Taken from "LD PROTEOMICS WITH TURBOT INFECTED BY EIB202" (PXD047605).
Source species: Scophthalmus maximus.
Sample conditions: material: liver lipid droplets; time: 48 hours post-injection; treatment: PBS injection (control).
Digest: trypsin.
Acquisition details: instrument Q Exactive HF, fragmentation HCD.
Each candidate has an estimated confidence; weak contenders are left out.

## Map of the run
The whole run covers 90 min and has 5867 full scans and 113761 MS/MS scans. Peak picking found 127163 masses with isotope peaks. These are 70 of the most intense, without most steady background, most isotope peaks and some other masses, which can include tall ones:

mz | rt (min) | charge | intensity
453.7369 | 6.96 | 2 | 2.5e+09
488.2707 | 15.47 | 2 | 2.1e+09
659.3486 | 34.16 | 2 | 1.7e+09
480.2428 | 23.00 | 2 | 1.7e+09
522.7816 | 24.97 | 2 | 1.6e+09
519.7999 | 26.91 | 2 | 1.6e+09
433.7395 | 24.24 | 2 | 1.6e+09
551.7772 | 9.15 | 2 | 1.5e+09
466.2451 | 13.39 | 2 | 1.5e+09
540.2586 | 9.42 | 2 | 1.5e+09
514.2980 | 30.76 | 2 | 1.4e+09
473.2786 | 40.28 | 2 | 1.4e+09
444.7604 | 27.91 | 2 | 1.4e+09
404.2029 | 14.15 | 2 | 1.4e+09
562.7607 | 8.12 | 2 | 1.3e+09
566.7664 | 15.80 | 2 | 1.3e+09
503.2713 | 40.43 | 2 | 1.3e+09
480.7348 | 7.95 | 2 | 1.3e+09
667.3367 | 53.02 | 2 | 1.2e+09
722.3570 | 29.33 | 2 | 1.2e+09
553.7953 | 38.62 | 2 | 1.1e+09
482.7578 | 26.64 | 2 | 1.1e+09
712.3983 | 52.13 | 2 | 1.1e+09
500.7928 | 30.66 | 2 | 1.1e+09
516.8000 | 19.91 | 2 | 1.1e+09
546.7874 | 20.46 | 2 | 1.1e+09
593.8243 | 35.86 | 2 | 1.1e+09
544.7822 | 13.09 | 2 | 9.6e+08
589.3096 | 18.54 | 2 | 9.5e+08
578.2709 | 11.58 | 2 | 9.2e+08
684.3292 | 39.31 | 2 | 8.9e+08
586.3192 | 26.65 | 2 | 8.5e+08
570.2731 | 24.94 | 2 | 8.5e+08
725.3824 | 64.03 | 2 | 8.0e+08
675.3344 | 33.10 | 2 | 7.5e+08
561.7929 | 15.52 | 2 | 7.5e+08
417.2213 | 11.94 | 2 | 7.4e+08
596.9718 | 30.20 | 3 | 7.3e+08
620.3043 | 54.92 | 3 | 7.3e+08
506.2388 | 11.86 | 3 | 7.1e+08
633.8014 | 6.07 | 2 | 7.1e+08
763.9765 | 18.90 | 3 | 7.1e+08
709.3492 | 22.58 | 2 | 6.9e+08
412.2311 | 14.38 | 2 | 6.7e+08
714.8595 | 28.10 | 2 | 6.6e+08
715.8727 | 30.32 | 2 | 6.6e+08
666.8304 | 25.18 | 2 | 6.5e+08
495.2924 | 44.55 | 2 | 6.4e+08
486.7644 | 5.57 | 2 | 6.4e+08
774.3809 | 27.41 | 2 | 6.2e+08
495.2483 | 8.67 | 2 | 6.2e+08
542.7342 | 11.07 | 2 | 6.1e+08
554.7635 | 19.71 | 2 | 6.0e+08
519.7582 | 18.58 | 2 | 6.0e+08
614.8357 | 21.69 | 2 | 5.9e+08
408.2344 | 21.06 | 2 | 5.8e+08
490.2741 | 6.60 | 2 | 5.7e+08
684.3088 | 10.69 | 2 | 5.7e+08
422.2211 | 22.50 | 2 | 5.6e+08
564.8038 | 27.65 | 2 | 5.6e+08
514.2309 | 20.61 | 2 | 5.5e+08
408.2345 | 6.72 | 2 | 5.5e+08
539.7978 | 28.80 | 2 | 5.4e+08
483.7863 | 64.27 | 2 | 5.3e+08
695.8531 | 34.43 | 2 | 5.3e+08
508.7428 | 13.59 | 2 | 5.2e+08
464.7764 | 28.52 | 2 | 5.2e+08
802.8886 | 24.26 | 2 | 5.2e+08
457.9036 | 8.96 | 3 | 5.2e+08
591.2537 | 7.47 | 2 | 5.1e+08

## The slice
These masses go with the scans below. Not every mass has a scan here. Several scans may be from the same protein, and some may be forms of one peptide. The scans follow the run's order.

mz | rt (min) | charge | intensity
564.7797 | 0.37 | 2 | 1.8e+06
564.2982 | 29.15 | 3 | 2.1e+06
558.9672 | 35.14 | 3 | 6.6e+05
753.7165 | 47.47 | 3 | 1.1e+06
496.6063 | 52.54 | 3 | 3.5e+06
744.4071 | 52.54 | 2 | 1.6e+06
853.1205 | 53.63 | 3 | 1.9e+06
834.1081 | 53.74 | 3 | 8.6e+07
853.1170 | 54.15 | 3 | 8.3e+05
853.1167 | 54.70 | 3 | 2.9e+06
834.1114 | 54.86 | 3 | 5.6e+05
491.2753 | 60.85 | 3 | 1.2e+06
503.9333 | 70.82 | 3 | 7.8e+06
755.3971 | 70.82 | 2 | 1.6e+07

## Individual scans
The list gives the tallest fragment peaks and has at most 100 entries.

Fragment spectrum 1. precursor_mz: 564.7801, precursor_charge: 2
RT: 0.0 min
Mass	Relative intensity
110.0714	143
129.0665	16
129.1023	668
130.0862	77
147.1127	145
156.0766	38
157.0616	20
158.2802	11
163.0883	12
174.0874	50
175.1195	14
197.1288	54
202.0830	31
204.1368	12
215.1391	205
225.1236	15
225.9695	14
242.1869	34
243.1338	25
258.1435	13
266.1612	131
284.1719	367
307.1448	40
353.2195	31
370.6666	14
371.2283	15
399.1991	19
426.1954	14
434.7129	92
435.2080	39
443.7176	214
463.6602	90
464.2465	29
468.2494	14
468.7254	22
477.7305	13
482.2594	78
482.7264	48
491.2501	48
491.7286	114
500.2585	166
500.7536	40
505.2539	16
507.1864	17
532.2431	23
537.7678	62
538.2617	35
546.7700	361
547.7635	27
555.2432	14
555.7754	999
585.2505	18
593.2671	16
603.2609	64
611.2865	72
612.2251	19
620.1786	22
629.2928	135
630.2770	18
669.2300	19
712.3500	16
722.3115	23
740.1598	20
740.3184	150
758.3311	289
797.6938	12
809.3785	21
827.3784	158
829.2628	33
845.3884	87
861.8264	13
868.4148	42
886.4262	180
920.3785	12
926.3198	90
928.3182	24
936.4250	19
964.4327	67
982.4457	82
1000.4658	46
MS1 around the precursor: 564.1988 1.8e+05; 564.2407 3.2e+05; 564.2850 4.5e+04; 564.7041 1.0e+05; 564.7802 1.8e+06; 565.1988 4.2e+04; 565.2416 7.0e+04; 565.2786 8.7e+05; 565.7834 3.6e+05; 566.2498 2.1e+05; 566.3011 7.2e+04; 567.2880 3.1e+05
What each peak is: precursor-H2O++ at 555.78, y1-H2O+ at 129.10, y2+ at 284.17, y6+ at 758.33, y7++ at 443.72, a2+ at 215.14, y7+ at 886.43, y8++ at 500.26, b7-H2O+ at 827.38, y6-H2O+ at 740.32, y1+ at 147.11, H immonium at 110.07, y5+ at 629.29, y2-H2O+ at 266.16, b8++ at 491.73, y7-H2O++ at 434.71, b7+ at 845.39, b8+ at 982.45, b4-H2O+ at 482.26, y1-NH3+ at 130.09, b8-H2O+ at 964.43, b8-H2O++ at 482.73, y8-H2O++ at 491.25, y7-H2O+ at 868.41, y7-NH3++ at 435.21, internal LK at 242.19, b3-H2O+ at 353.22, b2+ at 243.13, y3+ at 399.20, b6-H2O+ at 712.35, b2-H2O+ at 225.12, b3+ at 371.23, y6-H2O++ at 370.67, internal KE at 258.14
Candidate peptides:
  ELKEETDHK (very strong)
Protein: Aquaporin 7 (aqp7, A0A8D3AB17)

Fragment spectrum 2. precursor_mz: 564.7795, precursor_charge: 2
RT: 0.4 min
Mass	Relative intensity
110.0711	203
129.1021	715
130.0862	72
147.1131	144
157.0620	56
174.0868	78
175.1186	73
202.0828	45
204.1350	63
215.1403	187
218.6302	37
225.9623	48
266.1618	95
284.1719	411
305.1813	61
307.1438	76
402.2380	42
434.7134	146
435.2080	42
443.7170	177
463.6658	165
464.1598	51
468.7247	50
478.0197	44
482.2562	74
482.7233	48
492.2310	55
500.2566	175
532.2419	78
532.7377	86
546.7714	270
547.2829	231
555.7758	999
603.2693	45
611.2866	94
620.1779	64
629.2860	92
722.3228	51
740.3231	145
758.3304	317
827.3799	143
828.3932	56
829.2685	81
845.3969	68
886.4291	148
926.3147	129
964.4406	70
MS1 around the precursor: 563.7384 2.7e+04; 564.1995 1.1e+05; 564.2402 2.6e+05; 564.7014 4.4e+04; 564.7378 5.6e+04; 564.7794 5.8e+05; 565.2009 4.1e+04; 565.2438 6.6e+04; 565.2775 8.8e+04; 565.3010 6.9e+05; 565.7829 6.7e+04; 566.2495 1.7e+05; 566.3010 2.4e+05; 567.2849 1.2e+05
The same precursor as scan 1 and at about the same time. Shared peaks include scan 1's b7+, y1+, y2+, y5+, y6+, y7+, y7++ and y8++.
What each peak is: precursor-H2O++ at 555.78, y1-H2O+ at 129.10, y2+ at 284.17, y6+ at 758.33, H immonium at 110.07, a2+ at 215.14, y7++ at 443.72, y8++ at 500.26, y7+ at 886.43, y7-H2O++ at 434.71, y6-H2O+ at 740.32, y1+ at 147.11, b7-H2O+ at 827.38, y2-H2O+ at 266.16, y5-H2O+ at 611.29, y5+ at 629.29, b4-H2O+ at 482.26, y1-NH3+ at 130.09, b8-H2O+ at 964.44, b7+ at 845.40, b8-H2O++ at 482.72, y7-NH3++ at 435.21
Candidate peptides:
  ELKEETDHK (very strong)
Protein: Aquaporin 7 (aqp7, A0A8D3AB17)

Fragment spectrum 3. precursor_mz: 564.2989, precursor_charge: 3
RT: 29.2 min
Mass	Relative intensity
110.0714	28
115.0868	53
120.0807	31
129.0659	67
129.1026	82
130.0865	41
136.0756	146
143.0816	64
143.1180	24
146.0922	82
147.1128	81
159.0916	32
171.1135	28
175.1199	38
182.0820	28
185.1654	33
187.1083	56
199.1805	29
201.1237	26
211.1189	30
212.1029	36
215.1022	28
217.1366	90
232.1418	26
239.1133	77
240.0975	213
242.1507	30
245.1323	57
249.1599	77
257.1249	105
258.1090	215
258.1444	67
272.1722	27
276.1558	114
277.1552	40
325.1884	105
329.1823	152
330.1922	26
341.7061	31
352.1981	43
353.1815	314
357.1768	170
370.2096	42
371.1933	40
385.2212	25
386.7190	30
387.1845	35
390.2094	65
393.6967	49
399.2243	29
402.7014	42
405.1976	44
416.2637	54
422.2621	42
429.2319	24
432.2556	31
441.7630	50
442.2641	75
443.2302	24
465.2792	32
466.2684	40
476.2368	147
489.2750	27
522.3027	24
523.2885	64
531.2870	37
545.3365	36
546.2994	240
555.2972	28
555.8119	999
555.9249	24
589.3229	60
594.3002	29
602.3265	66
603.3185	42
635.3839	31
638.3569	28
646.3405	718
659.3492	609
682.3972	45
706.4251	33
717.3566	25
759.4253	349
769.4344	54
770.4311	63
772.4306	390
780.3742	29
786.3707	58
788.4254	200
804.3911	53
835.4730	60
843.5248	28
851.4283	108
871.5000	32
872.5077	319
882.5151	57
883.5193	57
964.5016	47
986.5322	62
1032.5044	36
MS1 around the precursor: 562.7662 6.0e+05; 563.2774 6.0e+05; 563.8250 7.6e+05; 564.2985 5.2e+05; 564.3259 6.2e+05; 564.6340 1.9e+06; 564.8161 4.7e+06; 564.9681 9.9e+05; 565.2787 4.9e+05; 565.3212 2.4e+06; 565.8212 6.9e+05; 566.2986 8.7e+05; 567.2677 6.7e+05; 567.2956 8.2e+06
What each peak is: y14++ at 772.43, y5+ at 546.30, y7+ at 788.43, y3+ at 390.21, b7-H2O+ at 786.37, b7+ at 804.39, b7-H2O++ at 393.70, b7++ at 402.70, b5+ at 603.32, y1+ at 175.12, b9+ at 1032.50, y4+ at 489.28, y6++ at 330.19, b6+ at 717.36, b8-H2O++ at 443.23
Candidate peptides:
  M(ox)KDLVNSVELGVSQR (strong)
Protein: Aquaporin 7 (aqp7, A0A8D3AB17)
Looks chimeric with: AADVIGADALGR (2+, m/z 564.80): b2+ at 143.08, y2+ at 232.14, b3+ at 258.11, b4+ at 357.18, y4+ at 416.26, y5+ at 531.29, y6+ at 602.33, y7+ at 659.35, y9+ at 871.50, y10+ at 986.53

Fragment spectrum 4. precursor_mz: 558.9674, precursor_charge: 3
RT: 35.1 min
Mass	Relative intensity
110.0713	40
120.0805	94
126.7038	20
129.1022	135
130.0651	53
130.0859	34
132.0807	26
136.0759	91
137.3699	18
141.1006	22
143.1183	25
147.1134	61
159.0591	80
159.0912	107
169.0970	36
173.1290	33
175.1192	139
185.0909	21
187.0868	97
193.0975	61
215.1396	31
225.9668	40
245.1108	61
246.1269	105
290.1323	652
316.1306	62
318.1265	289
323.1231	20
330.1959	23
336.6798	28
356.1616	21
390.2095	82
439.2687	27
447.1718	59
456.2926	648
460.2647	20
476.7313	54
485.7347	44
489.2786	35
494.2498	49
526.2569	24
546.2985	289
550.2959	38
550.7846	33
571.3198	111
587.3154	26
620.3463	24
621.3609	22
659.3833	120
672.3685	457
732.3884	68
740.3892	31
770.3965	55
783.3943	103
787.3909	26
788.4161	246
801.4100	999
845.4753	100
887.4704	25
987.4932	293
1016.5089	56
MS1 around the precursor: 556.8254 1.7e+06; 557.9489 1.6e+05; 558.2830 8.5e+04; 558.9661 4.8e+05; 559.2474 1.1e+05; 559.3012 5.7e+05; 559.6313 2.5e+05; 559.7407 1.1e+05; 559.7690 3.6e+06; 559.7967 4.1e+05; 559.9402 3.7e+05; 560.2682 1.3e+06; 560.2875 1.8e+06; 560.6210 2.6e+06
Against scan 3, the neutral mass is about 15.99 Da lighter. Shared peaks include scan 3's y1+, y3+, y4+, y5+ and y6++. Shifted by that mass: that scan's b9+ to 1016.51.
What each peak is: y5+ at 546.30, y1+ at 175.12, y6+ at 659.38, y3+ at 390.21, b9+ at 1016.51, y4+ at 489.28, b8+ at 887.47, y6++ at 330.20
Candidate peptides:
  MKDLVNSVELGVSQR (very strong)
Protein: Aquaporin 7 (aqp7, A0A8D3AB17)
Looks chimeric with: MWETDPLAR (2+, m/z 559.77): b2+ at 318.13, b3+ at 447.17, y4+ at 456.29, y5+ at 571.32, y6+ at 672.37, y7+ at 801.41, y8+ at 987.49

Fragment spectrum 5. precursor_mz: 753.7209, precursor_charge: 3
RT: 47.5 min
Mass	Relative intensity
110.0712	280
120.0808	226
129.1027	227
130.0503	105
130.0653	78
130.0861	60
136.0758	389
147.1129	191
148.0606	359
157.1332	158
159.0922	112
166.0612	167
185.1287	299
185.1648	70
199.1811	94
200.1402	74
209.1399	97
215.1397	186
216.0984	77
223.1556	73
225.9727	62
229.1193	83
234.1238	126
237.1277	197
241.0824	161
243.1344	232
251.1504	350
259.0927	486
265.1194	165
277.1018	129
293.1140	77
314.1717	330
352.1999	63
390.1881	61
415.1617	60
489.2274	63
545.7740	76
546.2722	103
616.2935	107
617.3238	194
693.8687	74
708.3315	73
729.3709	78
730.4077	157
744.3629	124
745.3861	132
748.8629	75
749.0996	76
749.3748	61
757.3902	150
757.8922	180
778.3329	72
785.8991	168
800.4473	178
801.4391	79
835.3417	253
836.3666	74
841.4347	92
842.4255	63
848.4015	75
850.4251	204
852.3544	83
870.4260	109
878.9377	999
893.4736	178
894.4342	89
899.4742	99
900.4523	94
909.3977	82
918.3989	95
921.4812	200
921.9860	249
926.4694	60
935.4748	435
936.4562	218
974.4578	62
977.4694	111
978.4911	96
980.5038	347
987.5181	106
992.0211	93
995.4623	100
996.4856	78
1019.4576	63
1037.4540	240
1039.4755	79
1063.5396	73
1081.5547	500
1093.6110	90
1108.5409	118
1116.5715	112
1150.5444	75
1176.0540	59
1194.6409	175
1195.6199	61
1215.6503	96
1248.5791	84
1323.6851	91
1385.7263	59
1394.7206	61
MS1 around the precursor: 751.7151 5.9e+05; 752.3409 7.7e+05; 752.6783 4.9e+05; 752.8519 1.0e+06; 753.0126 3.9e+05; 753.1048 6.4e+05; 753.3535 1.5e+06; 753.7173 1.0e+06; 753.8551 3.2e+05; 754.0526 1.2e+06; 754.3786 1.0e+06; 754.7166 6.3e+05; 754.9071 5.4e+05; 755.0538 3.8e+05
What each peak is: b16++ at 878.94, y2-H2O+ at 259.09, b17++ at 935.47, Y immonium at 136.08, y1+ at 148.06, b2+ at 185.13, H immonium at 110.07, b15++ at 850.43, b13++ isotope at 757.89, b7+ at 800.45, b14++ at 785.90, a2+ at 157.13, b13++ at 757.39, y2+ at 277.10, b16-NH3++ at 870.43, y1-H2O+ at 130.05, b18++ at 992.02, b15-H2O++ at 841.43, b10+ at 1093.61, y11-NH3+ at 1248.58, y3+ at 390.19, b17-H2O++ at 926.47, b12+ at 1385.73
Candidate peptides:
  ALVELHHPPVYEQGEGLLEE (strong)
Protein: Aquaporin 7 (aqp7, A0A8D3AB17)

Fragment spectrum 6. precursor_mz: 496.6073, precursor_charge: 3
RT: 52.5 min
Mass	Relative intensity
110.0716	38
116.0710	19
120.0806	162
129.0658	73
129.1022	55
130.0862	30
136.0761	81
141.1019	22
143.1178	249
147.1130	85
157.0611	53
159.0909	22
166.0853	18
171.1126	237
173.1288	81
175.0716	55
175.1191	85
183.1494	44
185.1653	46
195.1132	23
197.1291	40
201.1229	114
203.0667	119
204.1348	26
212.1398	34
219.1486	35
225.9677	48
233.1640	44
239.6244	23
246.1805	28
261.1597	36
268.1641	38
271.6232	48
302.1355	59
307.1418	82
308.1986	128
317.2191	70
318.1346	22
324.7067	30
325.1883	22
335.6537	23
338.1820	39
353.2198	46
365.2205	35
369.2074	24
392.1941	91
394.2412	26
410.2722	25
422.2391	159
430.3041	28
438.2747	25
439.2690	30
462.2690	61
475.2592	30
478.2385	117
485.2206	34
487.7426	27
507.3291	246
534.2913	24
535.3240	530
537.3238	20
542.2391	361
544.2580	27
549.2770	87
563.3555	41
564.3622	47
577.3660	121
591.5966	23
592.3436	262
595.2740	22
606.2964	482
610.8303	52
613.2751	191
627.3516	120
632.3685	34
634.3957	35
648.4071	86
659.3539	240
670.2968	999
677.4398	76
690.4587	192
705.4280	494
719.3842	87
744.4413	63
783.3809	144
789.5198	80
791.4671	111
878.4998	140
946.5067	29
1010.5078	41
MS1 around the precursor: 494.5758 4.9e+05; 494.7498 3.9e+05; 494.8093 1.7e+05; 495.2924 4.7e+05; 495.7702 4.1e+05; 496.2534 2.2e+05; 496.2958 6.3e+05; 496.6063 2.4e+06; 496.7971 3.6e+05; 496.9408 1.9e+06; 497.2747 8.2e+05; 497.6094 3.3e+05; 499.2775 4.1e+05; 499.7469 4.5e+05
What each peak is: y6+ at 670.30, b6+ at 535.32, b8+ at 705.43, y6-CH4SO+ at 606.30, y4+ at 542.24, b7+ at 592.34, a2+ at 143.12, a6+ at 507.33, y13++ at 659.35, b2+ at 171.11, y5+ at 613.28, internal PPIGG at 422.24, y7+ at 783.38, internal PPI at 308.20, y13-CH4SO++ at 627.35, y4-CH4SO+ at 478.24, y7++ at 392.19, y7-CH4SO+ at 719.38, y5-CH4SO+ at 549.28, y1+ at 175.12, y5++ at 307.14, Y immonium at 136.08, internal GA at 129.07, y12++ at 610.83, y4++ at 271.62, y10+ at 1010.51, y2+ at 338.18, b3+ at 268.16, b4+ at 365.22, y3+ at 485.22, y10-CH4SO+ at 946.51, y6++ at 335.65, y4-CH4SO++ at 239.62, internal PP at 195.11, internal PIGG at 325.19
Candidate peptides:
  VAPPIGGILGAGM(ox)YR (very strong)
Protein: Aquaporin 7 (aqp7, A0A8D3AB17)

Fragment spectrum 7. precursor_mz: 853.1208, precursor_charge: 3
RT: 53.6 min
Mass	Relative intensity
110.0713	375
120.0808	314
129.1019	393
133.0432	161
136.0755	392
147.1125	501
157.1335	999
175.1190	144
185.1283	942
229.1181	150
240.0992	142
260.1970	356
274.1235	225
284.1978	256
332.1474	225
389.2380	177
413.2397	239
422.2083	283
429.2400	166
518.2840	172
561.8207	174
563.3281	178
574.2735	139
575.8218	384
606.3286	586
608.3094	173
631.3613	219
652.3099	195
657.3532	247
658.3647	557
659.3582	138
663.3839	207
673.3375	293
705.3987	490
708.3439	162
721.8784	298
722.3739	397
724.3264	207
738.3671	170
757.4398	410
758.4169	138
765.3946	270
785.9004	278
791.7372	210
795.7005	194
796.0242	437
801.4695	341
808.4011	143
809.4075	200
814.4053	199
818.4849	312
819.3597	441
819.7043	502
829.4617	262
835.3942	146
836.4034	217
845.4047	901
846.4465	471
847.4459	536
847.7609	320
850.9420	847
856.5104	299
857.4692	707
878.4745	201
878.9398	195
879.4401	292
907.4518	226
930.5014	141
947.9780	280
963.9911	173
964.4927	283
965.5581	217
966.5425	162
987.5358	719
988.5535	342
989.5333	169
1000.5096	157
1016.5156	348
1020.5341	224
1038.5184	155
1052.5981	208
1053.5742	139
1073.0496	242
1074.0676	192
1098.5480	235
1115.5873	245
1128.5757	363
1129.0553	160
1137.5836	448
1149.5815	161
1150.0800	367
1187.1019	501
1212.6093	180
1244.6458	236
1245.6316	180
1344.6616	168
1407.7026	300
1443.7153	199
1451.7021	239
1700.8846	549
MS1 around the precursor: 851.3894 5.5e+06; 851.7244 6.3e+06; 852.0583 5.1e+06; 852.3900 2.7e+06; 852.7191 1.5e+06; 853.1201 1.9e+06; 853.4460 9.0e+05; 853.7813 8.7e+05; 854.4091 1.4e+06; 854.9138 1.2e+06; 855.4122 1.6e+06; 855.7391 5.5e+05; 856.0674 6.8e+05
What each peak is: a2+ at 157.13, b2+ at 185.13, y15++ at 850.94, y9+ at 987.54, b7+ at 857.47, y15+ at 1700.88, precursor-NH3+++ at 847.45, y1+ at 147.11, y20++ at 1187.10, y19++ at 1137.58, b12++ isotope at 722.37, y1-H2O+ at 129.10, Y immonium at 136.08, b10++ at 575.82, H immonium at 110.07, b20++ isotope at 1150.08, y19-H2O++ at 1128.58, y2+ at 260.20, y17++ at 1016.52, y7+ at 801.47, y12+ at 1407.70, b12++ at 721.88, b15++ isotope at 879.44, b17++ isotope at 964.49, y16++ at 947.98, b13++ at 785.90, b3+ at 284.20, b11++ at 657.35, y10+ at 1115.59, y18++ at 1073.05, b4+ at 413.24, y11+ at 1244.65, y10-NH3+ at 1098.55, b16++ at 907.45, internal HH(cam) at 332.15, b18++ at 1020.53, y5+ at 631.36, y20+++ at 791.74, b6+ at 663.38, b14++ at 814.41, b15++ at 878.94, y3+ at 389.24, b17++ at 963.99, y4+ at 518.28, b7++ at 429.24, b20++ at 1149.58, y19-NH3++ at 1129.06, internal VE at 229.12, y8+ at 930.50, internal ELHH(cam) at 574.27
Candidate peptides:
  ALVELHH(cam)PPVYEQGEGLLEELK (strong)
Protein: Aquaporin 7 (aqp7, A0A8D3AB17)

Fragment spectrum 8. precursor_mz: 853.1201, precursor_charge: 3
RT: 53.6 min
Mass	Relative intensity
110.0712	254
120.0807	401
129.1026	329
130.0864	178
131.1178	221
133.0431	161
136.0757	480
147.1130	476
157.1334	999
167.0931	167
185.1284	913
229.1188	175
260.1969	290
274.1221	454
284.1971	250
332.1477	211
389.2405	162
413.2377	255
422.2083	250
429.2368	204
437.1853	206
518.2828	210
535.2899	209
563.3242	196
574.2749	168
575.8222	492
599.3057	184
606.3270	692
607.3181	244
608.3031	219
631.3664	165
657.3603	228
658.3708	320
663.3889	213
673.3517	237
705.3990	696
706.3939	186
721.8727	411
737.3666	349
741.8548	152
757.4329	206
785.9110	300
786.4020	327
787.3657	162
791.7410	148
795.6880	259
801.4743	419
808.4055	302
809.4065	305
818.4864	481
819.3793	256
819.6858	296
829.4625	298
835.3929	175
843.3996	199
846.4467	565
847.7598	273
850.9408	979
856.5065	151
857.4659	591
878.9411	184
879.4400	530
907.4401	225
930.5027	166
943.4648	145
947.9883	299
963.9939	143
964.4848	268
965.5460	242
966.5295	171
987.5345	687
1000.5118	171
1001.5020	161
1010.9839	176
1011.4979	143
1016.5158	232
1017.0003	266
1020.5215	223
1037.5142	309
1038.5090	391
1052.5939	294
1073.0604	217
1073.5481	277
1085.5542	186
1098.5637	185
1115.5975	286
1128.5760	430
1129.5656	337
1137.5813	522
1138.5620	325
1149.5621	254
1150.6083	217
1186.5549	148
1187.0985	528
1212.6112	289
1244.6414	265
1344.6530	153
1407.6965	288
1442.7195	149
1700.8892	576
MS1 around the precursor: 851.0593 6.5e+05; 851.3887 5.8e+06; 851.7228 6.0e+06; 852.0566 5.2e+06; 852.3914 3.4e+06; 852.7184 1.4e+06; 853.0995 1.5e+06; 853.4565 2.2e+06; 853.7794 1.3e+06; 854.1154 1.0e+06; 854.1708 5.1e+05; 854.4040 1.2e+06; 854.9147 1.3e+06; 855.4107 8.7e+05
The same precursor as scan 7 and at about the same time. The peaks in common include that scan's y15+, y15++, y16++, y17++, y18++, y19++, y20++ and y20+++.
What each peak is: a2+ at 157.13, y15++ at 850.94, b2+ at 185.13, y9+ at 987.53, b7+ at 857.47, y15+ at 1700.89, y20++ at 1187.10, y19++ at 1137.58, b10++ at 575.82, Y immonium at 136.08, y1+ at 147.11, y19-H2O++ at 1128.58, y7+ at 801.47, b12++ at 721.87, y1-H2O+ at 129.10, b13++ at 785.91, y16++ at 947.99, y2+ at 260.20, y12+ at 1407.70, y10+ at 1115.60, y11+ at 1244.64, b4+ at 413.24, b20++ at 1149.56, H immonium at 110.07, b3+ at 284.20, y17++ at 1016.52, b11++ at 657.36, b16++ at 907.44, b18++ at 1020.52, y18++ at 1073.06, b6+ at 663.39, internal HH(cam) at 332.15, y4+ at 518.28, b7++ at 429.24, y10-NH3+ at 1098.56, b15++ at 878.94, y1-NH3+ at 130.09, internal VE at 229.12, internal ELHH(cam) at 574.27, y8+ at 930.50, y5+ at 631.37, y3+ at 389.24, b12+ at 1442.72, y20+++ at 791.74, b17++ at 963.99
Candidate peptides:
  ALVELHH(cam)PPVYEQGEGLLEELK (strong)
Protein: Aquaporin 7 (aqp7, A0A8D3AB17)

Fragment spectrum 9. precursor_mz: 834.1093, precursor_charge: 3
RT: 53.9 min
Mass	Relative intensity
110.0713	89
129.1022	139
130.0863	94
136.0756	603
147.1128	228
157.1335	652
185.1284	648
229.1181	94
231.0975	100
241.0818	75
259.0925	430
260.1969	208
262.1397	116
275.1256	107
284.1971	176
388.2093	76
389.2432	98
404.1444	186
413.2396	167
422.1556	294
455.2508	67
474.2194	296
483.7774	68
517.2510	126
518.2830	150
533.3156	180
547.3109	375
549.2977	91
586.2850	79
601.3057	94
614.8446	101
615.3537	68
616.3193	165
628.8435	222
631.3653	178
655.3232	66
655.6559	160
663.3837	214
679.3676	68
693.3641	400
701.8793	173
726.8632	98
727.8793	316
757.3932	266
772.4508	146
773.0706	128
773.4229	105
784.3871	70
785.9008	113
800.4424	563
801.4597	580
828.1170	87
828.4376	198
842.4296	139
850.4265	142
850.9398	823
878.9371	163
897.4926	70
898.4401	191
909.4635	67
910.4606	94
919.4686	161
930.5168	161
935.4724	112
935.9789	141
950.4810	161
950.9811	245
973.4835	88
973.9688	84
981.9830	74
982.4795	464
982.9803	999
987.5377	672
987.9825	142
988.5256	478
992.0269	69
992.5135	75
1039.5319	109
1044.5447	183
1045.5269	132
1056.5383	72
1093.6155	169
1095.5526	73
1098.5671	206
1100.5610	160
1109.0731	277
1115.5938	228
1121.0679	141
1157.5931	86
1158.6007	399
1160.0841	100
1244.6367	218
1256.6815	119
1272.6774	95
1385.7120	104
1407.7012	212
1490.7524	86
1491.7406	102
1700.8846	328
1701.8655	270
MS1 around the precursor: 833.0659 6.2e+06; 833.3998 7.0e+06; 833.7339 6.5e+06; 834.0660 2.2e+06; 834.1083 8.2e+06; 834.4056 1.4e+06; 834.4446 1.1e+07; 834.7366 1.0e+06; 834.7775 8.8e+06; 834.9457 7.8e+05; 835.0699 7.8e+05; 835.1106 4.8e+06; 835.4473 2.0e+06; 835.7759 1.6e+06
Relative to scan 8, the neutral mass is about 57.03 Da lighter. The peaks in common include scan 8's y5+, y8+, y9+, y10+, y11+, y12+, y15+ and y15++. Moved by the same mass, divided by the ion's charge: that scan's b7+ to 800.44, b10++ to 547.31, b11++ to 628.84, b12+ to 1385.71, b12++ to 693.36.
What each peak is: y15++ at 850.94, y9+ at 987.54, a2+ at 157.13, b2+ at 185.13, Y immonium at 136.08, b7+ at 800.44, internal EE at 259.09, b12++ at 693.36, y20++ at 1158.60, b10++ at 547.31, y15+ at 1700.88, y19++ at 1109.07, b13++ at 757.39, y10+ at 1115.59, y1+ at 147.11, b11++ at 628.84, y11+ at 1244.64, b6+ at 663.38, y12+ at 1407.70, y2+ at 260.20, y10-NH3+ at 1098.57, precursor-NH3+++ at 828.44, y18++ at 1044.54, y5+ at 631.37, b3+ at 284.20, b10+ at 1093.62, b4+ at 413.24, b16++ at 878.94, y8+ at 930.52, y16++ at 919.47, y19-NH3++ at 1100.56, y4+ at 518.28, a7+ at 772.45, b15++ at 850.43, b17++ isotope at 935.98, b20++ at 1121.07, y15-NH3++ at 842.43, y1-H2O+ at 129.10, internal ELHH at 517.25, b11+ at 1256.68, b14++ at 785.90, b17++ at 935.47, internal HH at 275.13, b12+ at 1385.71, internal EE-CO at 231.10, y3+ at 389.24, y1-NH3+ at 130.09, internal VE at 229.12, y16-H2O++ at 910.46, y10-H2O++ at 549.30, H immonium at 110.07, internal PPVYE at 586.29, internal LHH at 388.21, internal EE-H2O at 241.08, b19++ at 1056.54, b8+ at 897.49, b18++ at 992.03
Candidate peptides:
  ALVELHHPPVYEQGEGLLEELK (very strong)
Protein: Aquaporin 7 (aqp7, A0A8D3AB17)

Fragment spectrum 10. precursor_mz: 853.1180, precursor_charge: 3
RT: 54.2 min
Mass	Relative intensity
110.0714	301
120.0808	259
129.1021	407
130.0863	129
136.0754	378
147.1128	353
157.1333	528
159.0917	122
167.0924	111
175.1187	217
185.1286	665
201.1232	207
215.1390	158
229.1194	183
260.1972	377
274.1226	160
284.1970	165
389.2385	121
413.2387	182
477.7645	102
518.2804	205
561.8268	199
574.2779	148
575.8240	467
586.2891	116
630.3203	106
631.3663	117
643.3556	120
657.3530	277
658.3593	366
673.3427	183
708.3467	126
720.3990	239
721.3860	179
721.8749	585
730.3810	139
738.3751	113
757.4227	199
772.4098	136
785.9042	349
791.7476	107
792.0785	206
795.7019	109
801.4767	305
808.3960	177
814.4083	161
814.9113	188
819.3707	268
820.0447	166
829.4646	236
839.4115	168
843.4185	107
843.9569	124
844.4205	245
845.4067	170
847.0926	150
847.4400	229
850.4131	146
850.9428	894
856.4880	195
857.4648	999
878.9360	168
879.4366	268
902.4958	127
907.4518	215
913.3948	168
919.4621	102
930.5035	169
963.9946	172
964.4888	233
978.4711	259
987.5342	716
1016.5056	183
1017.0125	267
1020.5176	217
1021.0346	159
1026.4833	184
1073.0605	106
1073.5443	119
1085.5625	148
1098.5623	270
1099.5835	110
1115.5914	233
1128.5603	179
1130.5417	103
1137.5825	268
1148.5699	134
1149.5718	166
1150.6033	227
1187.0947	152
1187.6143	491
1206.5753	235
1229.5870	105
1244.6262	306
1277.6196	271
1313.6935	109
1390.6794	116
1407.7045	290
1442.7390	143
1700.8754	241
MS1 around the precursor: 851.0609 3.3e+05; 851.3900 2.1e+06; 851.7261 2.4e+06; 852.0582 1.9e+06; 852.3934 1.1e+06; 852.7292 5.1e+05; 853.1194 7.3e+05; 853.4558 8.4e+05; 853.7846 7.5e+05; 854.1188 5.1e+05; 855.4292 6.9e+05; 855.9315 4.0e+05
The same precursor as scan 8. A modification may sit on another residue here, which would move the fragments between the two sites. The peaks in common include that scan's y11+, y12+, y15+, y15++, y17++, y18++, y19++ and y20++.
What each peak is: b7+ at 857.46, y15++ at 850.94, y9+ at 987.53, b2+ at 185.13, b12++ at 721.87, a2+ at 157.13, b10++ at 575.82, y1-H2O+ at 129.10, Y immonium at 136.08, y2+ at 260.20, y1+ at 147.11, b13++ at 785.90, y11+ at 1244.63, y7+ at 801.48, H immonium at 110.07, y12+ at 1407.70, b11++ at 657.35, y10-NH3+ at 1098.56, b15++ isotope at 879.44, y19++ at 1137.58, y17++ isotope at 1017.01, y15+ at 1700.88, b6+ at 720.40, a7+ at 829.46, b17++ isotope at 964.49, y10+ at 1115.59, precursor-NH3+++ at 847.44, b18++ at 1020.52, b16++ at 907.45, internal VE-CO at 201.12, y4+ at 518.28, b14++ isotope at 814.91, internal VE at 229.12, y17++ at 1016.51, b4+ at 413.24, y19-H2O++ at 1128.56, b17++ at 963.99, y8+ at 930.50, b15++ at 878.94, b20++ at 1149.57, b3+ at 284.20, b14++ at 814.41, y20++ at 1187.09, b12+ at 1442.74, y1-NH3+ at 130.09, y3+ at 389.24, y5+ at 631.37, internal PPVYE at 586.29, y12-NH3+ at 1390.68, b11+ at 1313.69, y18++ at 1073.06, b8++ at 477.76, y16++ at 919.46
Candidate peptides:
  ALVELH(cam)HPPVYEQGEGLLEELK (strong)
Protein: Aquaporin 7 (aqp7, A0A8D3AB17)

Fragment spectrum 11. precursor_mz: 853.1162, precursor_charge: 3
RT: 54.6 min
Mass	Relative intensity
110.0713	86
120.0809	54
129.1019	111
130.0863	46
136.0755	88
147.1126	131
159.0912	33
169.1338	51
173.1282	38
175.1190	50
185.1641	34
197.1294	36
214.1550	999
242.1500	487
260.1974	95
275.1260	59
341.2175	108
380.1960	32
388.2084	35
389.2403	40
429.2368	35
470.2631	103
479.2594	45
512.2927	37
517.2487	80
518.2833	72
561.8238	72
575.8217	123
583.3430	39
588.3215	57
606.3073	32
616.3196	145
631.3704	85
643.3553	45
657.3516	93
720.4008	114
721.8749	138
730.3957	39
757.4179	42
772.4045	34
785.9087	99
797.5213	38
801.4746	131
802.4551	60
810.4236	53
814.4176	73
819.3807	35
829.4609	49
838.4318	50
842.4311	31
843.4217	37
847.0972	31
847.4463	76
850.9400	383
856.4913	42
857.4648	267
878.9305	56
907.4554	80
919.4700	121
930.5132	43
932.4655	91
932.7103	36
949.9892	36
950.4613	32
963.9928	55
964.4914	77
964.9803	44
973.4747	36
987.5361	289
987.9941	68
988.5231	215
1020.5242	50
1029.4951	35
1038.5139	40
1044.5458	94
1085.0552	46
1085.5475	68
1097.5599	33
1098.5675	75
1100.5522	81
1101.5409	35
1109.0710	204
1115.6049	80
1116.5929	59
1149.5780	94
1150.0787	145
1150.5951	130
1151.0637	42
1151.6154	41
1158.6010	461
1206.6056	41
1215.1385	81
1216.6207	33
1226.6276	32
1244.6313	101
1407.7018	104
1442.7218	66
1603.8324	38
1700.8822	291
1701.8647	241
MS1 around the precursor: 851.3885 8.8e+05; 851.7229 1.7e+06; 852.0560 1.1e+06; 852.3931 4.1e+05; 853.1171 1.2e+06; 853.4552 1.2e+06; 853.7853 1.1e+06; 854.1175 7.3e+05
The same precursor as scan 10 and at about the same time. A modification may sit on another residue here, which would move the fragments between the two sites. Shared peaks include that scan's y8+, y9+, y10+, y11+, y12+, y15+, y15++ and y16++.
What each peak is: a2+ at 214.16, b2+ at 242.15, y20++ at 1158.60, y15++ at 850.94, y15+ at 1700.88, y9+ at 987.54, b7+ at 857.46, y19++ at 1109.07, y20-NH3++ at 1150.08, b12++ at 721.87, y7+ at 801.47, y1+ at 147.11, b10++ at 575.82, y16++ at 919.47, b6+ at 720.40, y1-H2O+ at 129.10, b3+ at 341.22, y12+ at 1407.70, b4+ at 470.26, y11+ at 1244.63, b13++ at 785.91, y2+ at 260.20, b20++ at 1149.58, y18++ at 1044.55, b11++ at 657.35, Y immonium at 136.08, H immonium at 110.07, y5+ at 631.37, y21++ at 1215.14, y19-NH3++ at 1100.55, b16++ at 907.46, y10+ at 1115.60, b17++ isotope at 964.49, precursor-NH3+++ at 847.45, y10-NH3+ at 1098.57, b14++ at 814.42, y4+ at 518.28, b19++ isotope at 1085.55, y17++ at 987.99, b12+ at 1442.72, internal HH at 275.13, b15++ at 878.93, b17++ at 963.99, internal PV-CO at 169.13, b18++ at 1020.52, b19++ at 1085.06, y1-NH3+ at 130.09, internal VELH at 479.26, y8+ at 930.51, y3+ at 389.24, b5+ at 583.34, y14+ at 1603.83, internal PV at 197.13, b7++ at 429.24, internal LHH at 388.21, y11-H2O+ at 1226.63, internal ELH at 380.20, y15-NH3++ at 842.43
Candidate peptides:
  (cam)-ALVELHHPPVYEQGEGLLEELK (weak)
Protein: Aquaporin 7 (aqp7, A0A8D3AB17), if the peptide is right

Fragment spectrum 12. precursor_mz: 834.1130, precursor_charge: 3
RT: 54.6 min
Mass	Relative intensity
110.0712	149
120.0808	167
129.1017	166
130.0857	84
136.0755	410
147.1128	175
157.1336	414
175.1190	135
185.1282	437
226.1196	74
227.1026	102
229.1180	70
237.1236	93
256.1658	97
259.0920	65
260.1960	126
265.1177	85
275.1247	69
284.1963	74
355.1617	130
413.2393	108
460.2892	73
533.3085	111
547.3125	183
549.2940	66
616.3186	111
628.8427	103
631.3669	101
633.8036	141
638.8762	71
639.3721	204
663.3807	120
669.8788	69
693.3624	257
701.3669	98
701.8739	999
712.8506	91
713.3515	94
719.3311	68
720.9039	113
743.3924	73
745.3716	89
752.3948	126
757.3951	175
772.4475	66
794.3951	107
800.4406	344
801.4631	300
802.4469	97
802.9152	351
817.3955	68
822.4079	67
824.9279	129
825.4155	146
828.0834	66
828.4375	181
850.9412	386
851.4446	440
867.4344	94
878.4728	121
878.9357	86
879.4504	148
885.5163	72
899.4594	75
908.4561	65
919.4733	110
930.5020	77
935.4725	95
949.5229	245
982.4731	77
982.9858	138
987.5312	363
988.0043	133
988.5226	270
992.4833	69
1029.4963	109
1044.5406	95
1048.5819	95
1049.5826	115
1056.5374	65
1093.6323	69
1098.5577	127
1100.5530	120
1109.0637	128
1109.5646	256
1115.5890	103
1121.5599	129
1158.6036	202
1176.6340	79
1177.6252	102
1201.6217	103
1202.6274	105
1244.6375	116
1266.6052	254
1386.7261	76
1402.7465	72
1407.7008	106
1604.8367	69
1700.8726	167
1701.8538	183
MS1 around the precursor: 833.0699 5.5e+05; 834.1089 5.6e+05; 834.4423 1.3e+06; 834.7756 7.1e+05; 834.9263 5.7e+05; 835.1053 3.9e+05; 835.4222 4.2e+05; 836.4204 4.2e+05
Same precursor as scan 9. Recurring here: scan 9's y11+, y12+, y15+, y15++, y16++, y18++, y19++ and y20++.
What each peak is: y15++ isotope at 851.44, b2+ at 185.13, a2+ at 157.13, Y immonium at 136.08, y15++ at 850.94, y9+ at 987.53, b7+ at 800.44, y7+ at 801.46, b12++ at 693.36, y19++ isotope at 1109.56, y20++ at 1158.60, b10++ at 547.31, precursor-NH3+++ at 828.44, y1+ at 147.11, b13++ at 757.40, y15+ at 1700.87, y1-H2O+ at 129.10, H immonium at 110.07, y17++ at 988.00, y19++ at 1109.06, y10-NH3+ at 1098.56, y2+ at 260.20, b6+ at 663.38, y19-NH3++ at 1100.55, y11+ at 1244.64, y16++ at 919.47, b4+ at 413.24, y12+ at 1407.70, y10+ at 1115.59, b11++ at 628.84, y5+ at 631.37, b17++ at 935.47, y18++ at 1044.54, y13-NH3++ at 745.37, b16++ at 878.94, y1-NH3+ at 130.09, y8+ at 930.50, b3+ at 284.20, internal VE at 229.12, internal HH at 275.12, y10-H2O++ at 549.29, a7+ at 772.45, b19++ at 1056.54, internal EE at 259.09
Candidate peptides:
  ALVELHHPPVYEQGEGLLEELK (strong)
Protein: Aquaporin 7 (aqp7, A0A8D3AB17)

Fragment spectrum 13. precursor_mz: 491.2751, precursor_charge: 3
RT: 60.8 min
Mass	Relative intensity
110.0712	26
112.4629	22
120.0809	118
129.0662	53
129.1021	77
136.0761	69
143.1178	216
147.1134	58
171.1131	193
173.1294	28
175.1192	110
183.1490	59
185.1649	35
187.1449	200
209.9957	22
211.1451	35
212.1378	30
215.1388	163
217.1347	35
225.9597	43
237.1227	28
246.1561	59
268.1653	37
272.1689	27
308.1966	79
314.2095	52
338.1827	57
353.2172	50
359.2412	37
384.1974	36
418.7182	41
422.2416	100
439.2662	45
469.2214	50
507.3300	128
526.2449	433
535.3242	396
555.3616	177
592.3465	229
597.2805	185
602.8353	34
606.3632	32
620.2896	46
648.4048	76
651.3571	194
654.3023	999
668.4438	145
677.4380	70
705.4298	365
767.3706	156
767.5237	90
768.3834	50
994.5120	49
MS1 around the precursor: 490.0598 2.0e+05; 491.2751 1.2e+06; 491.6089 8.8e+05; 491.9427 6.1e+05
Against scan 6, this peptide measures about 16.00 Da lighter. Shared peaks include scan 6's b2+, b3+, b6+, b7+, b8+, y1+ and y2+. Moved by the same mass, divided by the ion's charge: that scan's y3+ to 469.22, y4+ to 526.24, y5+ to 597.28, y6+ to 654.30, y7++ to 384.20.
What each peak is: y6+ at 654.30, y4+ at 526.24, b6+ at 535.32, b8+ at 705.43, b7+ at 592.35, a2+ at 143.12, y13++ at 651.36, b2+ at 171.11, y5+ at 597.28, a6+ at 507.33, y1+ at 175.12, internal PPIGG at 422.24, internal PPI at 308.20, a8+ at 677.44, Y immonium at 136.08, internal PI-CO at 183.15, y2+ at 338.18, internal GA at 129.07, y3+ at 469.22, y10+ at 994.51, b3+ at 268.17, y7++ at 384.20, internal PI at 211.15, y12++ at 602.84
Candidate peptides:
  VAPPIGGILGAGMYR (very strong)
Protein: Aquaporin 7 (aqp7, A0A8D3AB17)

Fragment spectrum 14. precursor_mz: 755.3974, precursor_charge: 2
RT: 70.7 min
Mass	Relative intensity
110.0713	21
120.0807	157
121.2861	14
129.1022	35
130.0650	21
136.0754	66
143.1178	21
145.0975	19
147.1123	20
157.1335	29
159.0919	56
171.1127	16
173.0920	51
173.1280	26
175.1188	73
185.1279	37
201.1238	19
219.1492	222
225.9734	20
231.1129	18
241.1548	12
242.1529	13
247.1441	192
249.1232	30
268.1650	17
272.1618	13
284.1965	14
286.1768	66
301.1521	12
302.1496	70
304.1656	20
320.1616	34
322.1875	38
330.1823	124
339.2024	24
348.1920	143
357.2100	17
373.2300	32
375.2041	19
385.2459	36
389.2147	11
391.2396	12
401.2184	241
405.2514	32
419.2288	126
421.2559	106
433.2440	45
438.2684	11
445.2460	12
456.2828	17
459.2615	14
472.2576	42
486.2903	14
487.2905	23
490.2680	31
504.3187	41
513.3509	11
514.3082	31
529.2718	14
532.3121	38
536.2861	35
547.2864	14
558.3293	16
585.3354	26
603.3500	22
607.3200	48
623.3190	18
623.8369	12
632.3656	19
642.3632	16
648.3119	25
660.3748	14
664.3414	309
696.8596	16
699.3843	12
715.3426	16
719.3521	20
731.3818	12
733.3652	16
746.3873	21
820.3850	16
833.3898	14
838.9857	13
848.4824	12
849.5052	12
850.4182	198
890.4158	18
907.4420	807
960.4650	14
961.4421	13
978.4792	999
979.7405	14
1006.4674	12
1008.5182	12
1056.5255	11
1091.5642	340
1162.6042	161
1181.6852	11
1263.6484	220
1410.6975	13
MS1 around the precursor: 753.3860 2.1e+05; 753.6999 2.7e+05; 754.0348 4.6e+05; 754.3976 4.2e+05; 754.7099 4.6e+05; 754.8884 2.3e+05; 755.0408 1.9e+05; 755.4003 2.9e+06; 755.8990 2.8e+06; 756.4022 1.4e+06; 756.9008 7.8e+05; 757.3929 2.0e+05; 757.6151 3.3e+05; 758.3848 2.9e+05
What each peak is: y9+ at 978.48, y8+ at 907.44, y10+ at 1091.56, y6+ at 664.34, b4-H2O+ at 401.22, a2+ at 219.15, y12+ at 1263.65, y7+ at 850.42, b2+ at 247.14, y11+ at 1162.60, F immonium at 120.08, b3+ at 348.19, b4+ at 419.23, b3-H2O+ at 330.18, y3+ at 421.26, y1+ at 175.12, internal FTA-H2O at 302.15, internal TAI at 286.18, W immonium at 159.09, internal TA at 173.09, y5+ at 607.32, internal FTAI at 433.24, a5+ at 504.32, y2+ at 322.19, b5+ at 532.31, internal AI at 185.13, y4+ at 536.29, internal FTA at 320.16, internal FT at 249.12, internal AI-CO at 157.13, b6-H2O+ at 585.34, b6+ at 603.35, precursor-H2O++ at 746.39, internal TA-CO at 145.10, internal FT-H2O at 231.11, y8-NH3+ at 890.42, y12-H2O++ at 623.32, internal TAI-H2O at 268.17, y13-H2O++ at 696.86, b7-H2O+ at 642.36, b7+ at 660.37, y9-H2O+ at 960.47, y7-NH3+ at 833.39
Candidate peptides:
  VFTAIAGWGADVFR (very strong)
Protein: Aquaporin 7 (aqp7, A0A8D3AB17)

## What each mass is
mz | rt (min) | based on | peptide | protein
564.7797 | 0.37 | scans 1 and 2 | ELKEETDHK | aqp7
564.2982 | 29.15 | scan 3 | M(ox)KDLVNSVELGVSQR | aqp7
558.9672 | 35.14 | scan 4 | MKDLVNSVELGVSQR | aqp7
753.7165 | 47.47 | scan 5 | ALVELHHPPVYEQGEGLLEE | aqp7
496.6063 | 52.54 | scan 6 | VAPPIGGILGAGM(ox)YR | aqp7
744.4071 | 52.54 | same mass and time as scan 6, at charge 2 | VAPPIGGILGAGM(ox)YR | aqp7
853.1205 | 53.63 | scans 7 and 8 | ALVELHH(cam)PPVYEQGEGLLEELK | aqp7
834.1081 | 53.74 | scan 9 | ALVELHHPPVYEQGEGLLEELK | aqp7
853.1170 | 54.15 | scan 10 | ALVELH(cam)HPPVYEQGEGLLEELK | aqp7
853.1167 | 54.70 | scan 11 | (cam)-ALVELHHPPVYEQGEGLLEELK (uncertain) | aqp7, if the peptide is right
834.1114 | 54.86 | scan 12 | ALVELHHPPVYEQGEGLLEELK | aqp7
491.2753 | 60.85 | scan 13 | VAPPIGGILGAGMYR | aqp7
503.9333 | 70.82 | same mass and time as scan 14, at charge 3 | VFTAIAGWGADVFR | aqp7
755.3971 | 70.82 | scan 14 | VFTAIAGWGADVFR | aqp7

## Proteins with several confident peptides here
- Scans 1, 2, 3, 4, 5, 6, 7, 8, 9, 10, 12, 13 and 14: 6 peptides of Aquaporin 7 (aqp7, A0A8D3AB17). These scans cover residues 1-15, 234-247 and 258-303 of its 334 residues. Scan 11 may belong here too.